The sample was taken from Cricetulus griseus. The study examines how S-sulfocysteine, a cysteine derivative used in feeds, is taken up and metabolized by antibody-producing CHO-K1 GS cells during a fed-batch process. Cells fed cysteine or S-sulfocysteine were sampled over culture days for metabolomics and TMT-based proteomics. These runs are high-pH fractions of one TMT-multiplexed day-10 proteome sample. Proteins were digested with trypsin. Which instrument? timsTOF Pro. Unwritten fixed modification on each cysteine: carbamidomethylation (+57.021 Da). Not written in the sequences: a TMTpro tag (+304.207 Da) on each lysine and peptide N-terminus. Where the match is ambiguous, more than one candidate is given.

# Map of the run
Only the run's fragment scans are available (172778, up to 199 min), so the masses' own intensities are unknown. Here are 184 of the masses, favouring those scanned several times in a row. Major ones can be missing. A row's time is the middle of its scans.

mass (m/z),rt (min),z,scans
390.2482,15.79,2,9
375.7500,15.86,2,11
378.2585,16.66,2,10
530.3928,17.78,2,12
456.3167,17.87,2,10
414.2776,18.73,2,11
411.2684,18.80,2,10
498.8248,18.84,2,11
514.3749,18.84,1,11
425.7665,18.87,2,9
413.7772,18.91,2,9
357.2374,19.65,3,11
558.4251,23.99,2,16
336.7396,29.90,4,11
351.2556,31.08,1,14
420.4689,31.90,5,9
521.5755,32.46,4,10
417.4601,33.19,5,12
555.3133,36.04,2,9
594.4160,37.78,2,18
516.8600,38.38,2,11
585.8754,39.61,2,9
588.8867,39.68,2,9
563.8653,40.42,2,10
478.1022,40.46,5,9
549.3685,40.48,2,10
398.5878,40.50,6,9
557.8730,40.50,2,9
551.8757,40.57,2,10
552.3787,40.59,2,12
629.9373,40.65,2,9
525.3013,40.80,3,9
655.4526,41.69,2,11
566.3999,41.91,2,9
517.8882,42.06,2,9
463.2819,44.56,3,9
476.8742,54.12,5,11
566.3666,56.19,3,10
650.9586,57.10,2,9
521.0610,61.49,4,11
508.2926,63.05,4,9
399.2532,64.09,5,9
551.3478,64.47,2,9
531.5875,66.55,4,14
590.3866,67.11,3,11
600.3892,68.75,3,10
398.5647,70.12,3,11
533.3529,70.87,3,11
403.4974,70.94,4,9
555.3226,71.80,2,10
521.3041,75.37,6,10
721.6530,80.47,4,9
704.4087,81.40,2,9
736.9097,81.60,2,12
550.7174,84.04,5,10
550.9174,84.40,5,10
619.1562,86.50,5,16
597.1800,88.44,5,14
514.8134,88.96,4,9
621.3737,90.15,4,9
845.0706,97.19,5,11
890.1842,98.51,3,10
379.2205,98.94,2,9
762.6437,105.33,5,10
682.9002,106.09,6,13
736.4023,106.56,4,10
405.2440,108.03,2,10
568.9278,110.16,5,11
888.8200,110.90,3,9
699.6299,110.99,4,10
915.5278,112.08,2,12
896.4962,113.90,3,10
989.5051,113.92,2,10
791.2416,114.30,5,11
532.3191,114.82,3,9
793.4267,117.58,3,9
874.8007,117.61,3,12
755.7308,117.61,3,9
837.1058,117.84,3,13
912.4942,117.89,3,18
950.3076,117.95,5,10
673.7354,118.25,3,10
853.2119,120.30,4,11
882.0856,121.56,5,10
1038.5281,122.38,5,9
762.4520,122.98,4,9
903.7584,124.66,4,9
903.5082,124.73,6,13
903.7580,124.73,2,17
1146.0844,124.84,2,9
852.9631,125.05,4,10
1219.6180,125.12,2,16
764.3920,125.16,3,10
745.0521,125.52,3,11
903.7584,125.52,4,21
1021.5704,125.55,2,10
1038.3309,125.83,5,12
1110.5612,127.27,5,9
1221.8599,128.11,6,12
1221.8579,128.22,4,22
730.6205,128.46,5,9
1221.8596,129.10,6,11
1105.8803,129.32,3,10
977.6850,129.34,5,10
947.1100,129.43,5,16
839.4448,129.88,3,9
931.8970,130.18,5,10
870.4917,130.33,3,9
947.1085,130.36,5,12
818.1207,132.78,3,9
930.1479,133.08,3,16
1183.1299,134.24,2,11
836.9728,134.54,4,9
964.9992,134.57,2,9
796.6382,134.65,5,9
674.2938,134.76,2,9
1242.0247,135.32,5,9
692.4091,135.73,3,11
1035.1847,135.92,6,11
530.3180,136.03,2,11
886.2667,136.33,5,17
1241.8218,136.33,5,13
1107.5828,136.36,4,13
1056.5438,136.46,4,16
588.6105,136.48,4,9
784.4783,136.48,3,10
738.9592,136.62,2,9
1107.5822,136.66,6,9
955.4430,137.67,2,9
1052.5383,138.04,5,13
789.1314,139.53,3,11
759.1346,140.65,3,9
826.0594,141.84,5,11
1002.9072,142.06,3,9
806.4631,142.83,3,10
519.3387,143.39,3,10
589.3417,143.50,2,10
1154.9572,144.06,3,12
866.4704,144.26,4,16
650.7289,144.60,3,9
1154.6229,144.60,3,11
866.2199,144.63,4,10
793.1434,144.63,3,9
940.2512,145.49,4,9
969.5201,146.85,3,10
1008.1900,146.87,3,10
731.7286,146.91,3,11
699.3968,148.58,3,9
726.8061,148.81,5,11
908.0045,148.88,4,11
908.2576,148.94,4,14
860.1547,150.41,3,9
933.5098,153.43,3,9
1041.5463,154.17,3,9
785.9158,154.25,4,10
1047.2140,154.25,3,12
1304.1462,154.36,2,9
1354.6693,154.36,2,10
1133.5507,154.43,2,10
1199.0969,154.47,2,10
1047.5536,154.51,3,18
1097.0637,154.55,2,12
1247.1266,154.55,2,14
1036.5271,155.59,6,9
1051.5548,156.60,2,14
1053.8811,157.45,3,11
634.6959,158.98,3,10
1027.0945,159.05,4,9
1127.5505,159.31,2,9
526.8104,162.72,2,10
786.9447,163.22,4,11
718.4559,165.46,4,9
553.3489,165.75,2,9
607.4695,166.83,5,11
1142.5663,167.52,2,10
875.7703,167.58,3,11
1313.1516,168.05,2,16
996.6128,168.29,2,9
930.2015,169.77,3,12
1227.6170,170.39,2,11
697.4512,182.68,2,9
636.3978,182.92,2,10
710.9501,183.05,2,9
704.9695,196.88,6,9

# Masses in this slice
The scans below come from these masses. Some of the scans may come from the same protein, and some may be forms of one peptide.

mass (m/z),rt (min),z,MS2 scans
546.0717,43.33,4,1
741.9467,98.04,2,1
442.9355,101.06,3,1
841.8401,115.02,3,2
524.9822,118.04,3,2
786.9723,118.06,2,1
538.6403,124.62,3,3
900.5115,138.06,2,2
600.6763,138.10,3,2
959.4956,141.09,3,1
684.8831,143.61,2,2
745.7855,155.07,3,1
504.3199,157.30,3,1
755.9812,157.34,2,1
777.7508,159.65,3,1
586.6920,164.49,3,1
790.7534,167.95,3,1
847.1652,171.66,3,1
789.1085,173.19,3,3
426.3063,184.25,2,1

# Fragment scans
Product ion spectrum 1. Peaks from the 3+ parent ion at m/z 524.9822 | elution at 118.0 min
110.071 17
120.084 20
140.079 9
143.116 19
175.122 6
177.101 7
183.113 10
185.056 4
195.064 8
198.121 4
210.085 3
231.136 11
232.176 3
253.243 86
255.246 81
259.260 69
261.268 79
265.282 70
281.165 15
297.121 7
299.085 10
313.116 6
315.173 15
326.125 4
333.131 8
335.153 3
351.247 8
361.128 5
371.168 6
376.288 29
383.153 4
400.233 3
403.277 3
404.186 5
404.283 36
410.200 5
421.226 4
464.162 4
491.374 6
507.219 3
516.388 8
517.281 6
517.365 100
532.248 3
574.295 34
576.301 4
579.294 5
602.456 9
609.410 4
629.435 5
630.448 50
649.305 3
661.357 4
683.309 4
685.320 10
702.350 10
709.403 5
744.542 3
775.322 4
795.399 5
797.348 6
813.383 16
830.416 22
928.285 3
Interpreted peaks: 175.12 [y1]; 404.19 [y3]; 517.28 [y4]; 574.30 [y5]; 702.35 [y6]; 830.42 [y7]; 315.17 [y8^3]; 404.28 [b1]; 517.37 [b2]; 630.45 [b3]; 685.32 [y6-17]; 813.38 [y7-17]; 376.29 [a1]; 602.46 [a3]
Best hit: VLLLQQGLNDR
Probability: 99%

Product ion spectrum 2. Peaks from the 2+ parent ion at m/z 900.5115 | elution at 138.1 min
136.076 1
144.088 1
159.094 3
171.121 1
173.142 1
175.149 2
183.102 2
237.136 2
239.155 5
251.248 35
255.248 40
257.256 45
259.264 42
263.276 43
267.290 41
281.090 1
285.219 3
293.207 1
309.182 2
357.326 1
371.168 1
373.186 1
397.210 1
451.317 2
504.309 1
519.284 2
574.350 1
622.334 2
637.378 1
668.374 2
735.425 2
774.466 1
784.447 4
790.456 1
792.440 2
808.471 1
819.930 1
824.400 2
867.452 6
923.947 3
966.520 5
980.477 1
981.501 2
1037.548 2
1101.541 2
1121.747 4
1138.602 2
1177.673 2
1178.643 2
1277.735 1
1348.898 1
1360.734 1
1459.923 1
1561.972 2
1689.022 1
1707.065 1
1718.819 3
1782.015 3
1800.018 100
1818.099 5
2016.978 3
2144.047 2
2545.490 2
Interpreted peaks: 451.32 [y1]; 808.47 [y4]; 622.33 [b2]; 735.43 [b3]; 792.44 [b4]; 790.46 [y4-18]; 1800.02 [p]; 159.09 [imm. W]
Best hit: WMIGVTEIDK
Probability: 90%

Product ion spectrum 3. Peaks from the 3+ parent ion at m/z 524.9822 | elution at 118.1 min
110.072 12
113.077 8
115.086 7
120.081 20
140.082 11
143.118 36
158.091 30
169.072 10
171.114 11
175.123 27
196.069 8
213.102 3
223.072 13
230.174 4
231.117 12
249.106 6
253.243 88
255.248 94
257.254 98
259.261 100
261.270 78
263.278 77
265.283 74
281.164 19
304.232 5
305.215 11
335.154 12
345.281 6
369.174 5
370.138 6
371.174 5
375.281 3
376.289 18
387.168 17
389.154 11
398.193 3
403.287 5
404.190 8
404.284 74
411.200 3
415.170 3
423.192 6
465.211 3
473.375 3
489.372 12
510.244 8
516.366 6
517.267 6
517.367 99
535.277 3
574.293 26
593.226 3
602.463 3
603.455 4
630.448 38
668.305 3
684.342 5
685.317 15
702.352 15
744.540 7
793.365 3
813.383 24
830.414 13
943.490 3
The same precursor as scan 1 and at about the same time. Recurring here: that scan's b1, b2, b3, y3, y5, y6 and y7.
Interpreted peaks: 404.19 [y3]; 517.27 [y4]; 574.29 [y5]; 702.35 [y6]; 830.41 [y7]; 943.49 [y8]; 404.28 [b1]; 517.37 [b2]; 630.45 [b3]; 158.09 [y1-17]; 387.17 [y3-17]; 684.34 [y6-18]; 685.32 [y6-17]; 813.38 [y7-17]; 376.29 [a1]; 489.37 [a2]; 602.46 [a3]; 305.22 [cleaved tag]
Best hit: VLLLQQGLNDR
Probability: 99%

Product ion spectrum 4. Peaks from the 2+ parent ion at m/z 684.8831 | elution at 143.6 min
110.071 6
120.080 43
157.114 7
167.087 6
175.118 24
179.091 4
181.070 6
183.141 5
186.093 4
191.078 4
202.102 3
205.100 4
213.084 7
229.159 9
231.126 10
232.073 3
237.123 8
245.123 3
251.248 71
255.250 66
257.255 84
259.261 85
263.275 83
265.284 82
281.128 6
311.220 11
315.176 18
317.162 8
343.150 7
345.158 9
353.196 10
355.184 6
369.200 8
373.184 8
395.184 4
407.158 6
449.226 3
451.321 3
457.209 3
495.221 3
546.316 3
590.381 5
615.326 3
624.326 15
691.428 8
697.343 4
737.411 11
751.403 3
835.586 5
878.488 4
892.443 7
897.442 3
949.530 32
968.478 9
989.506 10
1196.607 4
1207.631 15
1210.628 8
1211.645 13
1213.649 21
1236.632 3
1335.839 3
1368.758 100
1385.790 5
Interpreted peaks: 175.12 [y1]; 949.53 [y8]; 624.33 [b3]; 737.41 [b4]; 897.44 [b5]; 968.48 [b6]; 615.33 [y5-17]; 1368.76 [p]; 120.08 [imm. F]
Best hit: DGFLCALLR
Probability: 90%

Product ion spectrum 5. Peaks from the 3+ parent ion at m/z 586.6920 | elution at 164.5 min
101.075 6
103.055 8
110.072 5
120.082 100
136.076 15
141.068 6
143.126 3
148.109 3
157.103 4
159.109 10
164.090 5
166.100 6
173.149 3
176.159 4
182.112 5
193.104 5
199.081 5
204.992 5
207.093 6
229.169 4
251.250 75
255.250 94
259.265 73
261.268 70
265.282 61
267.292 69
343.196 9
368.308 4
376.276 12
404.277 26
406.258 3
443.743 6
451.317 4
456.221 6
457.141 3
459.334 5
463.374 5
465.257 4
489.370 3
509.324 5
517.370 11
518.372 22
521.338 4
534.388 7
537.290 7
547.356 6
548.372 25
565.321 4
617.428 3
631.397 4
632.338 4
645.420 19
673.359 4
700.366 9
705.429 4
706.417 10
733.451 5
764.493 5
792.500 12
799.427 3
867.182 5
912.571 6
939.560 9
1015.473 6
Interpreted peaks: 451.32 [y1]; 548.37 [y2]; 404.28 [b1]; 517.37 [b2]; 645.42 [b3]; 792.50 [b4]; 939.56 [b5]; 489.37 [a2]; 617.43 [a3]; 764.49 [a4]; 120.08 [imm. F]
Best hit: VLQFFLGTPK
Probability: 90%

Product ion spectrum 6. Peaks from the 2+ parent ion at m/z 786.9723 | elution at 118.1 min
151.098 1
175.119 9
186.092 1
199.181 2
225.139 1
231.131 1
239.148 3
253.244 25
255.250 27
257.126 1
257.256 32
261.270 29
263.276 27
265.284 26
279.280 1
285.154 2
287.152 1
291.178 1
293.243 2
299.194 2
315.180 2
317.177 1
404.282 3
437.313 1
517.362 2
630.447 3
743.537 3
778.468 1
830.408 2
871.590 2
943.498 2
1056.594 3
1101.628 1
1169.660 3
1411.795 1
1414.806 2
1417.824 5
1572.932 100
The same neutral mass as scan 1, at another charge and at about the same time. The peaks in common include scan 1's b1, b2, b3, y1 and y7.
Interpreted peaks: 175.12 [y1]; 830.41 [y7]; 943.50 [y8]; 1056.59 [y9]; 1169.66 [y10]; 404.28 [b1]; 517.36 [b2]; 630.45 [b3]; 743.54 [b4]; 871.59 [b5]; 778.47 [p-17^2]; 1572.93 [p]
Best hit: VLLLQQGLNDR
Probability: 90%

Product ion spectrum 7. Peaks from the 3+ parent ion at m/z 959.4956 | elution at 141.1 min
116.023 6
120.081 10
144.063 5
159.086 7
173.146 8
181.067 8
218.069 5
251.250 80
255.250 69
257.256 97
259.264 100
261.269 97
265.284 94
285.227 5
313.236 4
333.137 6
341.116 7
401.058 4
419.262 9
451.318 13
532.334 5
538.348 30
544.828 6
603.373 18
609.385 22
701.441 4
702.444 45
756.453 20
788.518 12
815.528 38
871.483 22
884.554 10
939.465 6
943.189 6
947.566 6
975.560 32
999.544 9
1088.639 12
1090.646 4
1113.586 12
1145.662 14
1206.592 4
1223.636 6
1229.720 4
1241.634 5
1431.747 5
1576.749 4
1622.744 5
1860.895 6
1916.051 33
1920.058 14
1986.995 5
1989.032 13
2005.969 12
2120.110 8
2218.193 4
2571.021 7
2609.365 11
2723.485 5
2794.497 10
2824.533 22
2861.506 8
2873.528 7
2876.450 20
Interpreted peaks: 451.32 [y1]; 538.35 [y2]; 609.39 [y3]; 756.45 [y4]; 871.48 [y5]; 999.54 [y6]; 1113.59 [y7]; 1241.63 [y8]; 419.26 [b1]; 532.33 [b2]; 603.37 [b3]; 702.44 [b4]; 815.53 [b5]; 975.56 [b6]; 1088.64 [b7]; 1145.66 [b8]; 2005.97 [b15]; 1223.64 [y8-18]; 1860.90 [b14-17]; 947.57 [a6]; 2876.45 [p]; 120.08 [imm. F]
Best hit: NLAVLCLGCCGLQNQDFASK
Probability: 99%

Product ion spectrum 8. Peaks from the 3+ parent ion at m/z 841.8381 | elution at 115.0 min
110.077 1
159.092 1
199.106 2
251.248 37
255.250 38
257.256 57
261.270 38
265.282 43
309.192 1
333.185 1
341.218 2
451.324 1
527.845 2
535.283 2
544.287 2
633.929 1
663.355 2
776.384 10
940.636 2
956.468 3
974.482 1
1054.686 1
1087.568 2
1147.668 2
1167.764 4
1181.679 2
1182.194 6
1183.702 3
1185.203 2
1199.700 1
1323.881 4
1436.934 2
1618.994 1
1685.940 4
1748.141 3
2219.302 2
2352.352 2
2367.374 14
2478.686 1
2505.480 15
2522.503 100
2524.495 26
Interpreted peaks: 451.32 [y1]; 940.64 [y3]; 1054.69 [y4]; 527.85 [y4^2]; 1167.76 [y5]; 633.93 [y6^2]; 1323.88 [y7]; 1436.93 [y8]; 1748.14 [y11]; 776.38 [b4]; 974.48 [b6]; 1087.57 [b7]; 956.47 [b6-18]
Best hit: NNENPTLLGVLNGKK
Probability: 90%

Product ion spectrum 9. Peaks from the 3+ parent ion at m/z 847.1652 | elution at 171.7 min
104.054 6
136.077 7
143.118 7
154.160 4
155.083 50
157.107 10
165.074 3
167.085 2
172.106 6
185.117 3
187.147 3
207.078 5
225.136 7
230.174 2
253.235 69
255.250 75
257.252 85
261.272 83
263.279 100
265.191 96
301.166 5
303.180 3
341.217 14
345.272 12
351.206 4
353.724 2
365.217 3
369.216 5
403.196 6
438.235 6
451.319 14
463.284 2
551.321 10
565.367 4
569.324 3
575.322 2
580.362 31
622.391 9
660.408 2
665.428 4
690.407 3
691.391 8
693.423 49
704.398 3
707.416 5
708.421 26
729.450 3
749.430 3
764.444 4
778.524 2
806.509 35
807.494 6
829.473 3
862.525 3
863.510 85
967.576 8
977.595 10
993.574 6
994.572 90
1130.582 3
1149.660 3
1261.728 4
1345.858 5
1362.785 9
Interpreted peaks: 451.32 [y1]; 580.36 [y2]; 708.42 [y3]; 807.49 [y4]; 977.60 [y6]; 565.37 [b2]; 622.39 [b3]; 693.42 [b4]; 806.51 [b5]; 994.57 [b7]; 1261.73 [b10]; 1362.79 [b11]; 690.41 [y3-18]; 691.39 [y3-17]; 665.43 [a4]; 369.22 [int. PGLT]; 104.05 [imm. M]
Best hit: FLGAIGMPGLTSLIGVQEK
Probability: 99%

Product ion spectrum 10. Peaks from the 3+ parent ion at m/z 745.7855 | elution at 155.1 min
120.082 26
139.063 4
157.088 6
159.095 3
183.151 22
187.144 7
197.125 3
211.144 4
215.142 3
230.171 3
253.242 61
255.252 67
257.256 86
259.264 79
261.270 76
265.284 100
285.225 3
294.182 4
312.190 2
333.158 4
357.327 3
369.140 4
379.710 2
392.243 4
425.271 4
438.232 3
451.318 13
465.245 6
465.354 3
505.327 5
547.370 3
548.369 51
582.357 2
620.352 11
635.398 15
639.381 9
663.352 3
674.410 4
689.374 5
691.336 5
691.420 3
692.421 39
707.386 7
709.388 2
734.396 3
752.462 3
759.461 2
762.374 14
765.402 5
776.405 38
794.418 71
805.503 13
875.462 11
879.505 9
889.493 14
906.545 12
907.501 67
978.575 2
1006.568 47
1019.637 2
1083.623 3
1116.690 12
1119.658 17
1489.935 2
Interpreted peaks: 451.32 [y1]; 548.37 [y2]; 635.40 [y3]; 692.42 [y4]; 805.50 [y5]; 906.55 [y6]; 1019.64 [y7]; 1116.69 [y8]; 392.24 [b1]; 505.33 [b2]; 620.35 [b3]; 707.39 [b4]; 794.42 [b5]; 907.50 [b6]; 1006.57 [b7]; 1119.66 [b8]; 674.41 [y4-18]; 689.37 [b4-18]; 776.41 [b5-18]; 889.49 [b6-18]; 879.51 [a6]; 978.58 [a7]; 211.14 [int. LP]; 294.18 [int. PLT-18]; 312.19 [int. PLT]; 425.27 [int. LPLT]
Best hit: SIDSSIVLPLTLGSPK
Probability: 99%

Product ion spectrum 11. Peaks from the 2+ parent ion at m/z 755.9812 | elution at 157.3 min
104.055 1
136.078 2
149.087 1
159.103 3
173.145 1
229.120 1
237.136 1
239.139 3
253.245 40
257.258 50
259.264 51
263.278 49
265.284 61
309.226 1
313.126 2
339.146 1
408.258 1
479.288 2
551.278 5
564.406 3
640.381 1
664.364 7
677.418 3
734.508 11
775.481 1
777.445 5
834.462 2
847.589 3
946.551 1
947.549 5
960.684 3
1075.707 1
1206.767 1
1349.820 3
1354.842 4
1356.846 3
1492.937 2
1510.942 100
Interpreted peaks: 564.41 [y2]; 734.51 [y4]; 847.59 [y5]; 960.68 [y6]; 1075.71 [y7]; 551.28 [b2]; 664.36 [b3]; 777.45 [b4]; 834.46 [b5]; 947.55 [b6]; 408.26 [a1]; 1510.94 [p]; 104.06 [imm. M]
Best hit: MDLIGLLK
Probability: 90%

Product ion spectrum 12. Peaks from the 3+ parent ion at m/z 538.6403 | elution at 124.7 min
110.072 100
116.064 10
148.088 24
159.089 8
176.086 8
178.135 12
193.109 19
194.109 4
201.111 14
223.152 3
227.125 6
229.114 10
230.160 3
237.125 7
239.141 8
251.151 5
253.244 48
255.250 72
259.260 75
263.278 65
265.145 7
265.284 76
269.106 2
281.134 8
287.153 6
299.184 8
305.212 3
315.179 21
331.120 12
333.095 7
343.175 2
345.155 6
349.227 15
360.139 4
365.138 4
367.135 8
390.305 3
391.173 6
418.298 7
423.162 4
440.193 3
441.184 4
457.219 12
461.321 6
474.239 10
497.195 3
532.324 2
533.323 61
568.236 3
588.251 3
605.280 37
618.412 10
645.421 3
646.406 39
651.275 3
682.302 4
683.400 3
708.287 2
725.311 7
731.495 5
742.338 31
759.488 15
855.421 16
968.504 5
Interpreted peaks: 474.24 [y4]; 605.28 [y5]; 742.34 [y6]; 855.42 [y7]; 968.50 [y8]; 418.30 [b1]; 533.32 [b2]; 646.41 [b3]; 759.49 [b4]; 588.25 [y5-17]; 725.31 [y6-17]; 390.31 [a1]; 618.41 [a3]; 731.50 [a4]; 110.07 [imm. H]; 305.21 [cleaved tag]
Best hit: LDLLLHMNNAR
Probability: 99%

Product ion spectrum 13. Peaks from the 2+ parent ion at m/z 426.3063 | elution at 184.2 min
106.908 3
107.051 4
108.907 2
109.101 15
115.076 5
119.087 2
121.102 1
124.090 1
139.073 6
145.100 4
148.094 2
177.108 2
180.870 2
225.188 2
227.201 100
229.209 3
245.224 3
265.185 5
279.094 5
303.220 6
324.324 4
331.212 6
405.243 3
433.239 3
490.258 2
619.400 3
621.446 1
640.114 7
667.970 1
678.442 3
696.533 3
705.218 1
Interpreted peaks: no ion series assigned
Best hit: not identified

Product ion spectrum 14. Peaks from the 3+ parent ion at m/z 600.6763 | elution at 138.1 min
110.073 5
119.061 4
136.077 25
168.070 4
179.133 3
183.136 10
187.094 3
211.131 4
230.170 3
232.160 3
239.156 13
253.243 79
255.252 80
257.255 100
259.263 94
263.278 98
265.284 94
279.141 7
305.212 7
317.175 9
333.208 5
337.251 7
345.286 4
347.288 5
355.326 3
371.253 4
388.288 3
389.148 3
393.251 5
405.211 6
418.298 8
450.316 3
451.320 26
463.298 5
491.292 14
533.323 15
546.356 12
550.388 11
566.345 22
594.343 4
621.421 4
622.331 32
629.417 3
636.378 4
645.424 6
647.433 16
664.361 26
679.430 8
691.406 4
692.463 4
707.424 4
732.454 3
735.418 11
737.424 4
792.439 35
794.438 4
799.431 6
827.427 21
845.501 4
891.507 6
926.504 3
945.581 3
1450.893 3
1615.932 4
Same neutral mass as scan 2, in a different charge state and at about the same time. Recurring here: that scan's b2, b3, b4 and y1.
Interpreted peaks: 451.32 [y1]; 566.35 [y2]; 679.43 [y3]; 491.29 [b1]; 622.33 [b2]; 735.42 [b3]; 792.44 [b4]; 891.51 [b5]; 463.30 [a1]; 594.34 [a2]; 707.42 [a3]; 305.21 [cleaved tag]
Best hit: WMIGVTEIDK
Probability: 99%

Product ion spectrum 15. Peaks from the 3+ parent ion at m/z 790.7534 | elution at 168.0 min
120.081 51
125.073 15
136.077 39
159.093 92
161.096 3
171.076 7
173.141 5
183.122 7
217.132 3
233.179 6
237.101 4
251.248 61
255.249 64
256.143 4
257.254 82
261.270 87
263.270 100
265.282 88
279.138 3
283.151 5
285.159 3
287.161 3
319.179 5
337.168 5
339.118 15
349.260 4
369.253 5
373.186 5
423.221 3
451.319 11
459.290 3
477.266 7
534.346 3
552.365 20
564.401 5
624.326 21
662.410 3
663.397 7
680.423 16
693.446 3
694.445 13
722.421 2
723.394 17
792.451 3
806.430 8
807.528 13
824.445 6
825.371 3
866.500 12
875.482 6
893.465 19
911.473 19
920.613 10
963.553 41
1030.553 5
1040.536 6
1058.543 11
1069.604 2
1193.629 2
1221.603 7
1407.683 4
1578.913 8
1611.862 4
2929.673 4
Interpreted peaks: 451.32 [y1]; 552.37 [y2]; 680.42 [y3]; 866.50 [y4]; 963.55 [y5]; 624.33 [b3]; 723.39 [b4]; 824.45 [b5]; 911.47 [b6]; 1058.54 [b7]; 1221.60 [b8]; 1407.68 [b9]; 662.41 [y3-18]; 663.40 [y3-17]; 806.43 [b5-18]; 893.47 [b6-18]; 1040.54 [b7-18]; 1030.55 [a7]; 120.08 [imm. F]; 136.08 [imm. Y]; 159.09 [imm. W]
Best hit: GDFVTSFYWPWQTK
Probability: 99%

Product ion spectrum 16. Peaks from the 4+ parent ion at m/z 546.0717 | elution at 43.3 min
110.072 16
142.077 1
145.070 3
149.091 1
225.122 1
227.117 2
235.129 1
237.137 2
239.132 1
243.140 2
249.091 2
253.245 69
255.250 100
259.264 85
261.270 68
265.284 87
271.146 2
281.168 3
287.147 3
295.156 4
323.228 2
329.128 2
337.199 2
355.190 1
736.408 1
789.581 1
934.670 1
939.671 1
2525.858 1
Interpreted peaks: no ion series assigned
Best hit: not identified

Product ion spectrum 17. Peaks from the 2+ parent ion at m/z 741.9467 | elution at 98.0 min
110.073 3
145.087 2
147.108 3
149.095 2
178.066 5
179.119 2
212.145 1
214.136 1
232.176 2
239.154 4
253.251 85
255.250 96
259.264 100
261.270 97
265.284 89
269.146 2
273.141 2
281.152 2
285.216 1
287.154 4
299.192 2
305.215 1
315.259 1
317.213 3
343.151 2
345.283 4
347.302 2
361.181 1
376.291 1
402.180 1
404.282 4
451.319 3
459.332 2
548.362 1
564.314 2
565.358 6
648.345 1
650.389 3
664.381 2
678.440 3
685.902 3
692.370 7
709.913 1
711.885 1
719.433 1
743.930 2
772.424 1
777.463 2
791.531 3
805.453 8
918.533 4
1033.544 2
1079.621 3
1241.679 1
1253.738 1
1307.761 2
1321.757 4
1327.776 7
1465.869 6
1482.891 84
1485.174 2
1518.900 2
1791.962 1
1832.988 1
Interpreted peaks: 451.32 [y1]; 565.36 [y2]; 678.44 [y3]; 791.53 [y4]; 1079.62 [y6]; 404.28 [b1]; 564.31 [b2]; 692.37 [b3]; 805.45 [b4]; 918.53 [b5]; 376.29 [a1]; 664.38 [a3]; 777.46 [a4]; 1482.89 [p]; 305.22 [cleaved tag]
Best hit: VCQLINK
Probability: 90%

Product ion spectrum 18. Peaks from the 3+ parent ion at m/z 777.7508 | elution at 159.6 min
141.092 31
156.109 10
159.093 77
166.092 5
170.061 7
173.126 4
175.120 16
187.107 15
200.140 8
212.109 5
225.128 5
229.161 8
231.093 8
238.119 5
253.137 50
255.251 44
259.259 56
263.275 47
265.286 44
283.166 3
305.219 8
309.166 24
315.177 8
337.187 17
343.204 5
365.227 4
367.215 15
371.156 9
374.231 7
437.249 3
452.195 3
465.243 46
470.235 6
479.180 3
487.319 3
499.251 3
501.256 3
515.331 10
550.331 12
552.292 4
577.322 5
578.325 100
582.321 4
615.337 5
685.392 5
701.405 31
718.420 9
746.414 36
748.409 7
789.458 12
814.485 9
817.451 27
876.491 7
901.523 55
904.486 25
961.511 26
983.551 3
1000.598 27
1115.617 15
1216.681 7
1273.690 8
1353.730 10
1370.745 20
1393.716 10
Interpreted peaks: 175.12 [y1]; 515.33 [y4]; 701.41 [y5]; 814.49 [y6]; 901.52 [y7]; 1000.60 [y8]; 1115.62 [y9]; 1216.68 [y10]; 1273.69 [y11]; 1370.75 [y12]; 465.24 [b1]; 578.33 [b2]; 746.41 [b4]; 817.45 [b5]; 904.49 [b6]; 961.51 [b7]; 983.55 [y8-17]; 1353.73 [y12-17]; 437.25 [a1]; 550.33 [a2]; 718.42 [a4]; 789.46 [a5]; 876.49 [a6]; 187.11 [int. VS]; 371.16 [int. PGTD]; 159.09 [imm. W]
Best hit: CLPAASGPGTDVSLWNILR
Probability: 99%

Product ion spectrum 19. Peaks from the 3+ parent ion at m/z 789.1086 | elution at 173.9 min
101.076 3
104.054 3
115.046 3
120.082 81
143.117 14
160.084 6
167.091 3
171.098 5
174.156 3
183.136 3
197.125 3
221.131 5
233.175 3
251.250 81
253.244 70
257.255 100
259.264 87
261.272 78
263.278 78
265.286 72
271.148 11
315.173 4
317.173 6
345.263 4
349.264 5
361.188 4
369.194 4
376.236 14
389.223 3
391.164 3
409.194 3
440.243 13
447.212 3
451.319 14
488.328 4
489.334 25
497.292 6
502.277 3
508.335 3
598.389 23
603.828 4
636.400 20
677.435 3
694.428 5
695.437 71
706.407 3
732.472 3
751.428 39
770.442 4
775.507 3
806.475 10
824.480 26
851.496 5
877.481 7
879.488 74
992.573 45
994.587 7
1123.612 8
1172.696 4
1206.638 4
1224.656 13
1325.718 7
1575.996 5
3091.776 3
Interpreted peaks: 451.32 [y1]; 598.39 [y2]; 695.44 [y3]; 824.48 [y4]; 994.59 [y6]; 489.33 [b2]; 636.40 [b3]; 751.43 [b4]; 879.49 [b5]; 992.57 [b6]; 1123.61 [b7]; 1224.66 [b8]; 806.48 [y4-18]; 1206.64 [b8-18]; 851.50 [a5]; 104.05 [imm. M]; 120.08 [imm. F]
Best hit: AIFDQLMTFGIEPFK
Probability: 99%

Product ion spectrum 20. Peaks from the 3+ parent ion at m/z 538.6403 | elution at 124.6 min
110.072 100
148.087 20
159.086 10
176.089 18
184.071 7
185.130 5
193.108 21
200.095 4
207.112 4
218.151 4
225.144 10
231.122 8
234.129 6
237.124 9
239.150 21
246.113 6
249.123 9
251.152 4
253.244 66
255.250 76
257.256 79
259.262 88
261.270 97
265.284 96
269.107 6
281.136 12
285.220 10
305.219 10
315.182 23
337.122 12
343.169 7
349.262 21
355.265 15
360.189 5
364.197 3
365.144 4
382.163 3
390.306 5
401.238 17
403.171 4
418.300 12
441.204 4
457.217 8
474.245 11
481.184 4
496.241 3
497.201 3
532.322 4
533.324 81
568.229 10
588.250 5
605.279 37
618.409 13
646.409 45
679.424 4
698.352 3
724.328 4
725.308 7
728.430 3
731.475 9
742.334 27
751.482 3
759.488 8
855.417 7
The same precursor as scan 12 and at about the same time. The peaks in common include scan 12's b1, b2, b3, b4, y4, y5, y6 and y7.
Interpreted peaks: 474.25 [y4]; 605.28 [y5]; 742.33 [y6]; 855.42 [y7]; 418.30 [b1]; 533.32 [b2]; 646.41 [b3]; 759.49 [b4]; 343.17 [y3-17]; 457.22 [y4-17]; 588.25 [y5-17]; 725.31 [y6-17]; 390.31 [a1]; 618.41 [a3]; 110.07 [imm. H]
Best hit: LDLLLHMNNAR
Probability: 99%

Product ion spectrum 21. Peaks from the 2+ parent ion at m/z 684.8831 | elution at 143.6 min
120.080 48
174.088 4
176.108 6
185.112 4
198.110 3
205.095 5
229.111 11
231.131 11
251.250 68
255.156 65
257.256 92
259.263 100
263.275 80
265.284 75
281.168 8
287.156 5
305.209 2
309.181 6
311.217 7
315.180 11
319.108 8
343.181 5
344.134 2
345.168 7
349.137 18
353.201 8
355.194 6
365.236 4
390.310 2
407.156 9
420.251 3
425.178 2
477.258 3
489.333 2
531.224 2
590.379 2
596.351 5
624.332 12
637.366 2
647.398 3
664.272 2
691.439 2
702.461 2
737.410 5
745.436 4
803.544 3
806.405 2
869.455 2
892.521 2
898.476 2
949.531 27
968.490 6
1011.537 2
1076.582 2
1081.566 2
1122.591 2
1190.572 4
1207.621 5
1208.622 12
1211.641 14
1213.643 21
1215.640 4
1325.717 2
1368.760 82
Same precursor as scan 4 and at about the same time. The peaks in common include scan 4's b3, b4, b6 and y8.
Interpreted peaks: 745.44 [y6]; 892.52 [y7]; 949.53 [y8]; 477.26 [b2]; 624.33 [b3]; 737.41 [b4]; 968.49 [b6]; 1081.57 [b7]; 1368.76 [p]; 120.08 [imm. F]
Best hit: DGFLCALLR
Probability: 90%

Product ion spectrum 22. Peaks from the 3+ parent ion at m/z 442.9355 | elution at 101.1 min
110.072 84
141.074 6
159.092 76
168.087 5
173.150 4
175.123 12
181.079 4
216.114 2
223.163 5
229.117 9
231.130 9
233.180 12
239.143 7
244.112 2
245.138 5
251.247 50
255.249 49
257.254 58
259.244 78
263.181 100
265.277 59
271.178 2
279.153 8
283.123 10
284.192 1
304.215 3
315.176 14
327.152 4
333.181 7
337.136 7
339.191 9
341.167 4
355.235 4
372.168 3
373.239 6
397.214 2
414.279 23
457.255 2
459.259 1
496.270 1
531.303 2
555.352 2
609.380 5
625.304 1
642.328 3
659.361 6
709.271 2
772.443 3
Interpreted peaks: 531.30 [y4]; 659.36 [y5]; 772.44 [y6]; 555.35 [b2]; 271.18 [y2-17]; 457.26 [y3-17]; 642.33 [y5-17]; 414.28 [a1]; 355.24 [int. LLQ]; 372.17 [int. QGW]; 110.07 [imm. H]; 159.09 [imm. W]
Best hit: HLLQGWLR
Probability: 90%

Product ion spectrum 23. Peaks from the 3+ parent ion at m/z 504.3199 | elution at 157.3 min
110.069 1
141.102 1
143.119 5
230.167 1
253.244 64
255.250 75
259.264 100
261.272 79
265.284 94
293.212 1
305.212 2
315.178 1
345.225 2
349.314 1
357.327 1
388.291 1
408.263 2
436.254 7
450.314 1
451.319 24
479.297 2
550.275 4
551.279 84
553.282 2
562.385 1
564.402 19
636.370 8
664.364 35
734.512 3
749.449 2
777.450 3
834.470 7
Same neutral mass as scan 11, at another charge and at about the same time. The peaks in common include scan 11's b2, b3, b4, b5, y2 and y4.
Interpreted peaks: 451.32 [y1]; 564.40 [y2]; 734.51 [y4]; 436.25 [b1]; 551.28 [b2]; 664.36 [b3]; 777.45 [b4]; 834.47 [b5]; 408.26 [a1]; 636.37 [a3]; 749.45 [a4]; 305.21 [cleaved tag]
Best hit: MDLIGLLK
Probability: 99%

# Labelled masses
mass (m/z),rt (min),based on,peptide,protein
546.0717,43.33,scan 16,unlabelled,-
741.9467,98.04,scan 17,VCQLINK,Ncapg
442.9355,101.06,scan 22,HLLQGWLR,Ncapg
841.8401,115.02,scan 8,NNENPTLLGVLNGKK,Agpat4
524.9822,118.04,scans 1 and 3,VLLLQQGLNDR,Ncapg
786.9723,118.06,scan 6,VLLLQQGLNDR,Ncapg
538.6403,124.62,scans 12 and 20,LDLLLHMNNAR,Them6
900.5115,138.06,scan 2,WMIGVTEIDK,Agpat4
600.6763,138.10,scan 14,WMIGVTEIDK,Agpat4
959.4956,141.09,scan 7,NLAVLCLGCCGLQNQDFASK,Ncapg
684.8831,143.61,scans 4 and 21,DGFLCALLR,Them6
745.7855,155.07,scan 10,SIDSSIVLPLTLGSPK,Atp13a1
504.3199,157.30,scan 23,MDLIGLLK,Agpat4
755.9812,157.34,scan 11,MDLIGLLK,Agpat4
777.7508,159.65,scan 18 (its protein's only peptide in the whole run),CLPAASGPGTDVSLWNILR,Oxysterol-binding protein (A0A8C2M2K7) (rests on one peptide)
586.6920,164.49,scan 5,VLQFFLGTPK,Atp13a1
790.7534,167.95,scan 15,GDFVTSFYWPWQTK,Ptgr2
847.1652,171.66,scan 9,FLGAIGMPGLTSLIGVQEK,Ptgr2
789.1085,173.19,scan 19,AIFDQLMTFGIEPFK,Ncapg
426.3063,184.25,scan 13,unlabelled,-

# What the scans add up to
- Scans 1, 3, 6, 7, 17, 19 and 22: 5 peptides of Condensin complex subunit 3 isoform X1 (Ncapg, A0A9J7EZH4). These scans cover residues 117-123, 246-256, 267-274, 599-618 and 641-655 of its 1003 residues.
- Scans 2, 8, 11, 14 and 23: 3 peptides of 1-acyl-sn-glycerol-3-phosphate acyltransferase delta (Agpat4, G3HGQ9). These scans cover residues 1-8, 234-248 and 354-363 of its 378 residues.
- Scans 4, 12, 20 and 21: 2 peptides of Protein THEM6 (Them6, G3I916). These scans cover residues 59-69 and 142-150 of its 208 residues.
- Scans 5 and 10: 2 peptides of Endoplasmic reticulum transmembrane helix translocase (Atp13a1, A0A061IQD4). These scans cover residues 783-798 and 1187-1196 of its 1201 residues.
- Scans 9 and 15: 2 peptides of Prostaglandin reductase 2 (Ptgr2, A0A9J7G261). These scans cover residues 126-139 and 162-180 of its 384 residues.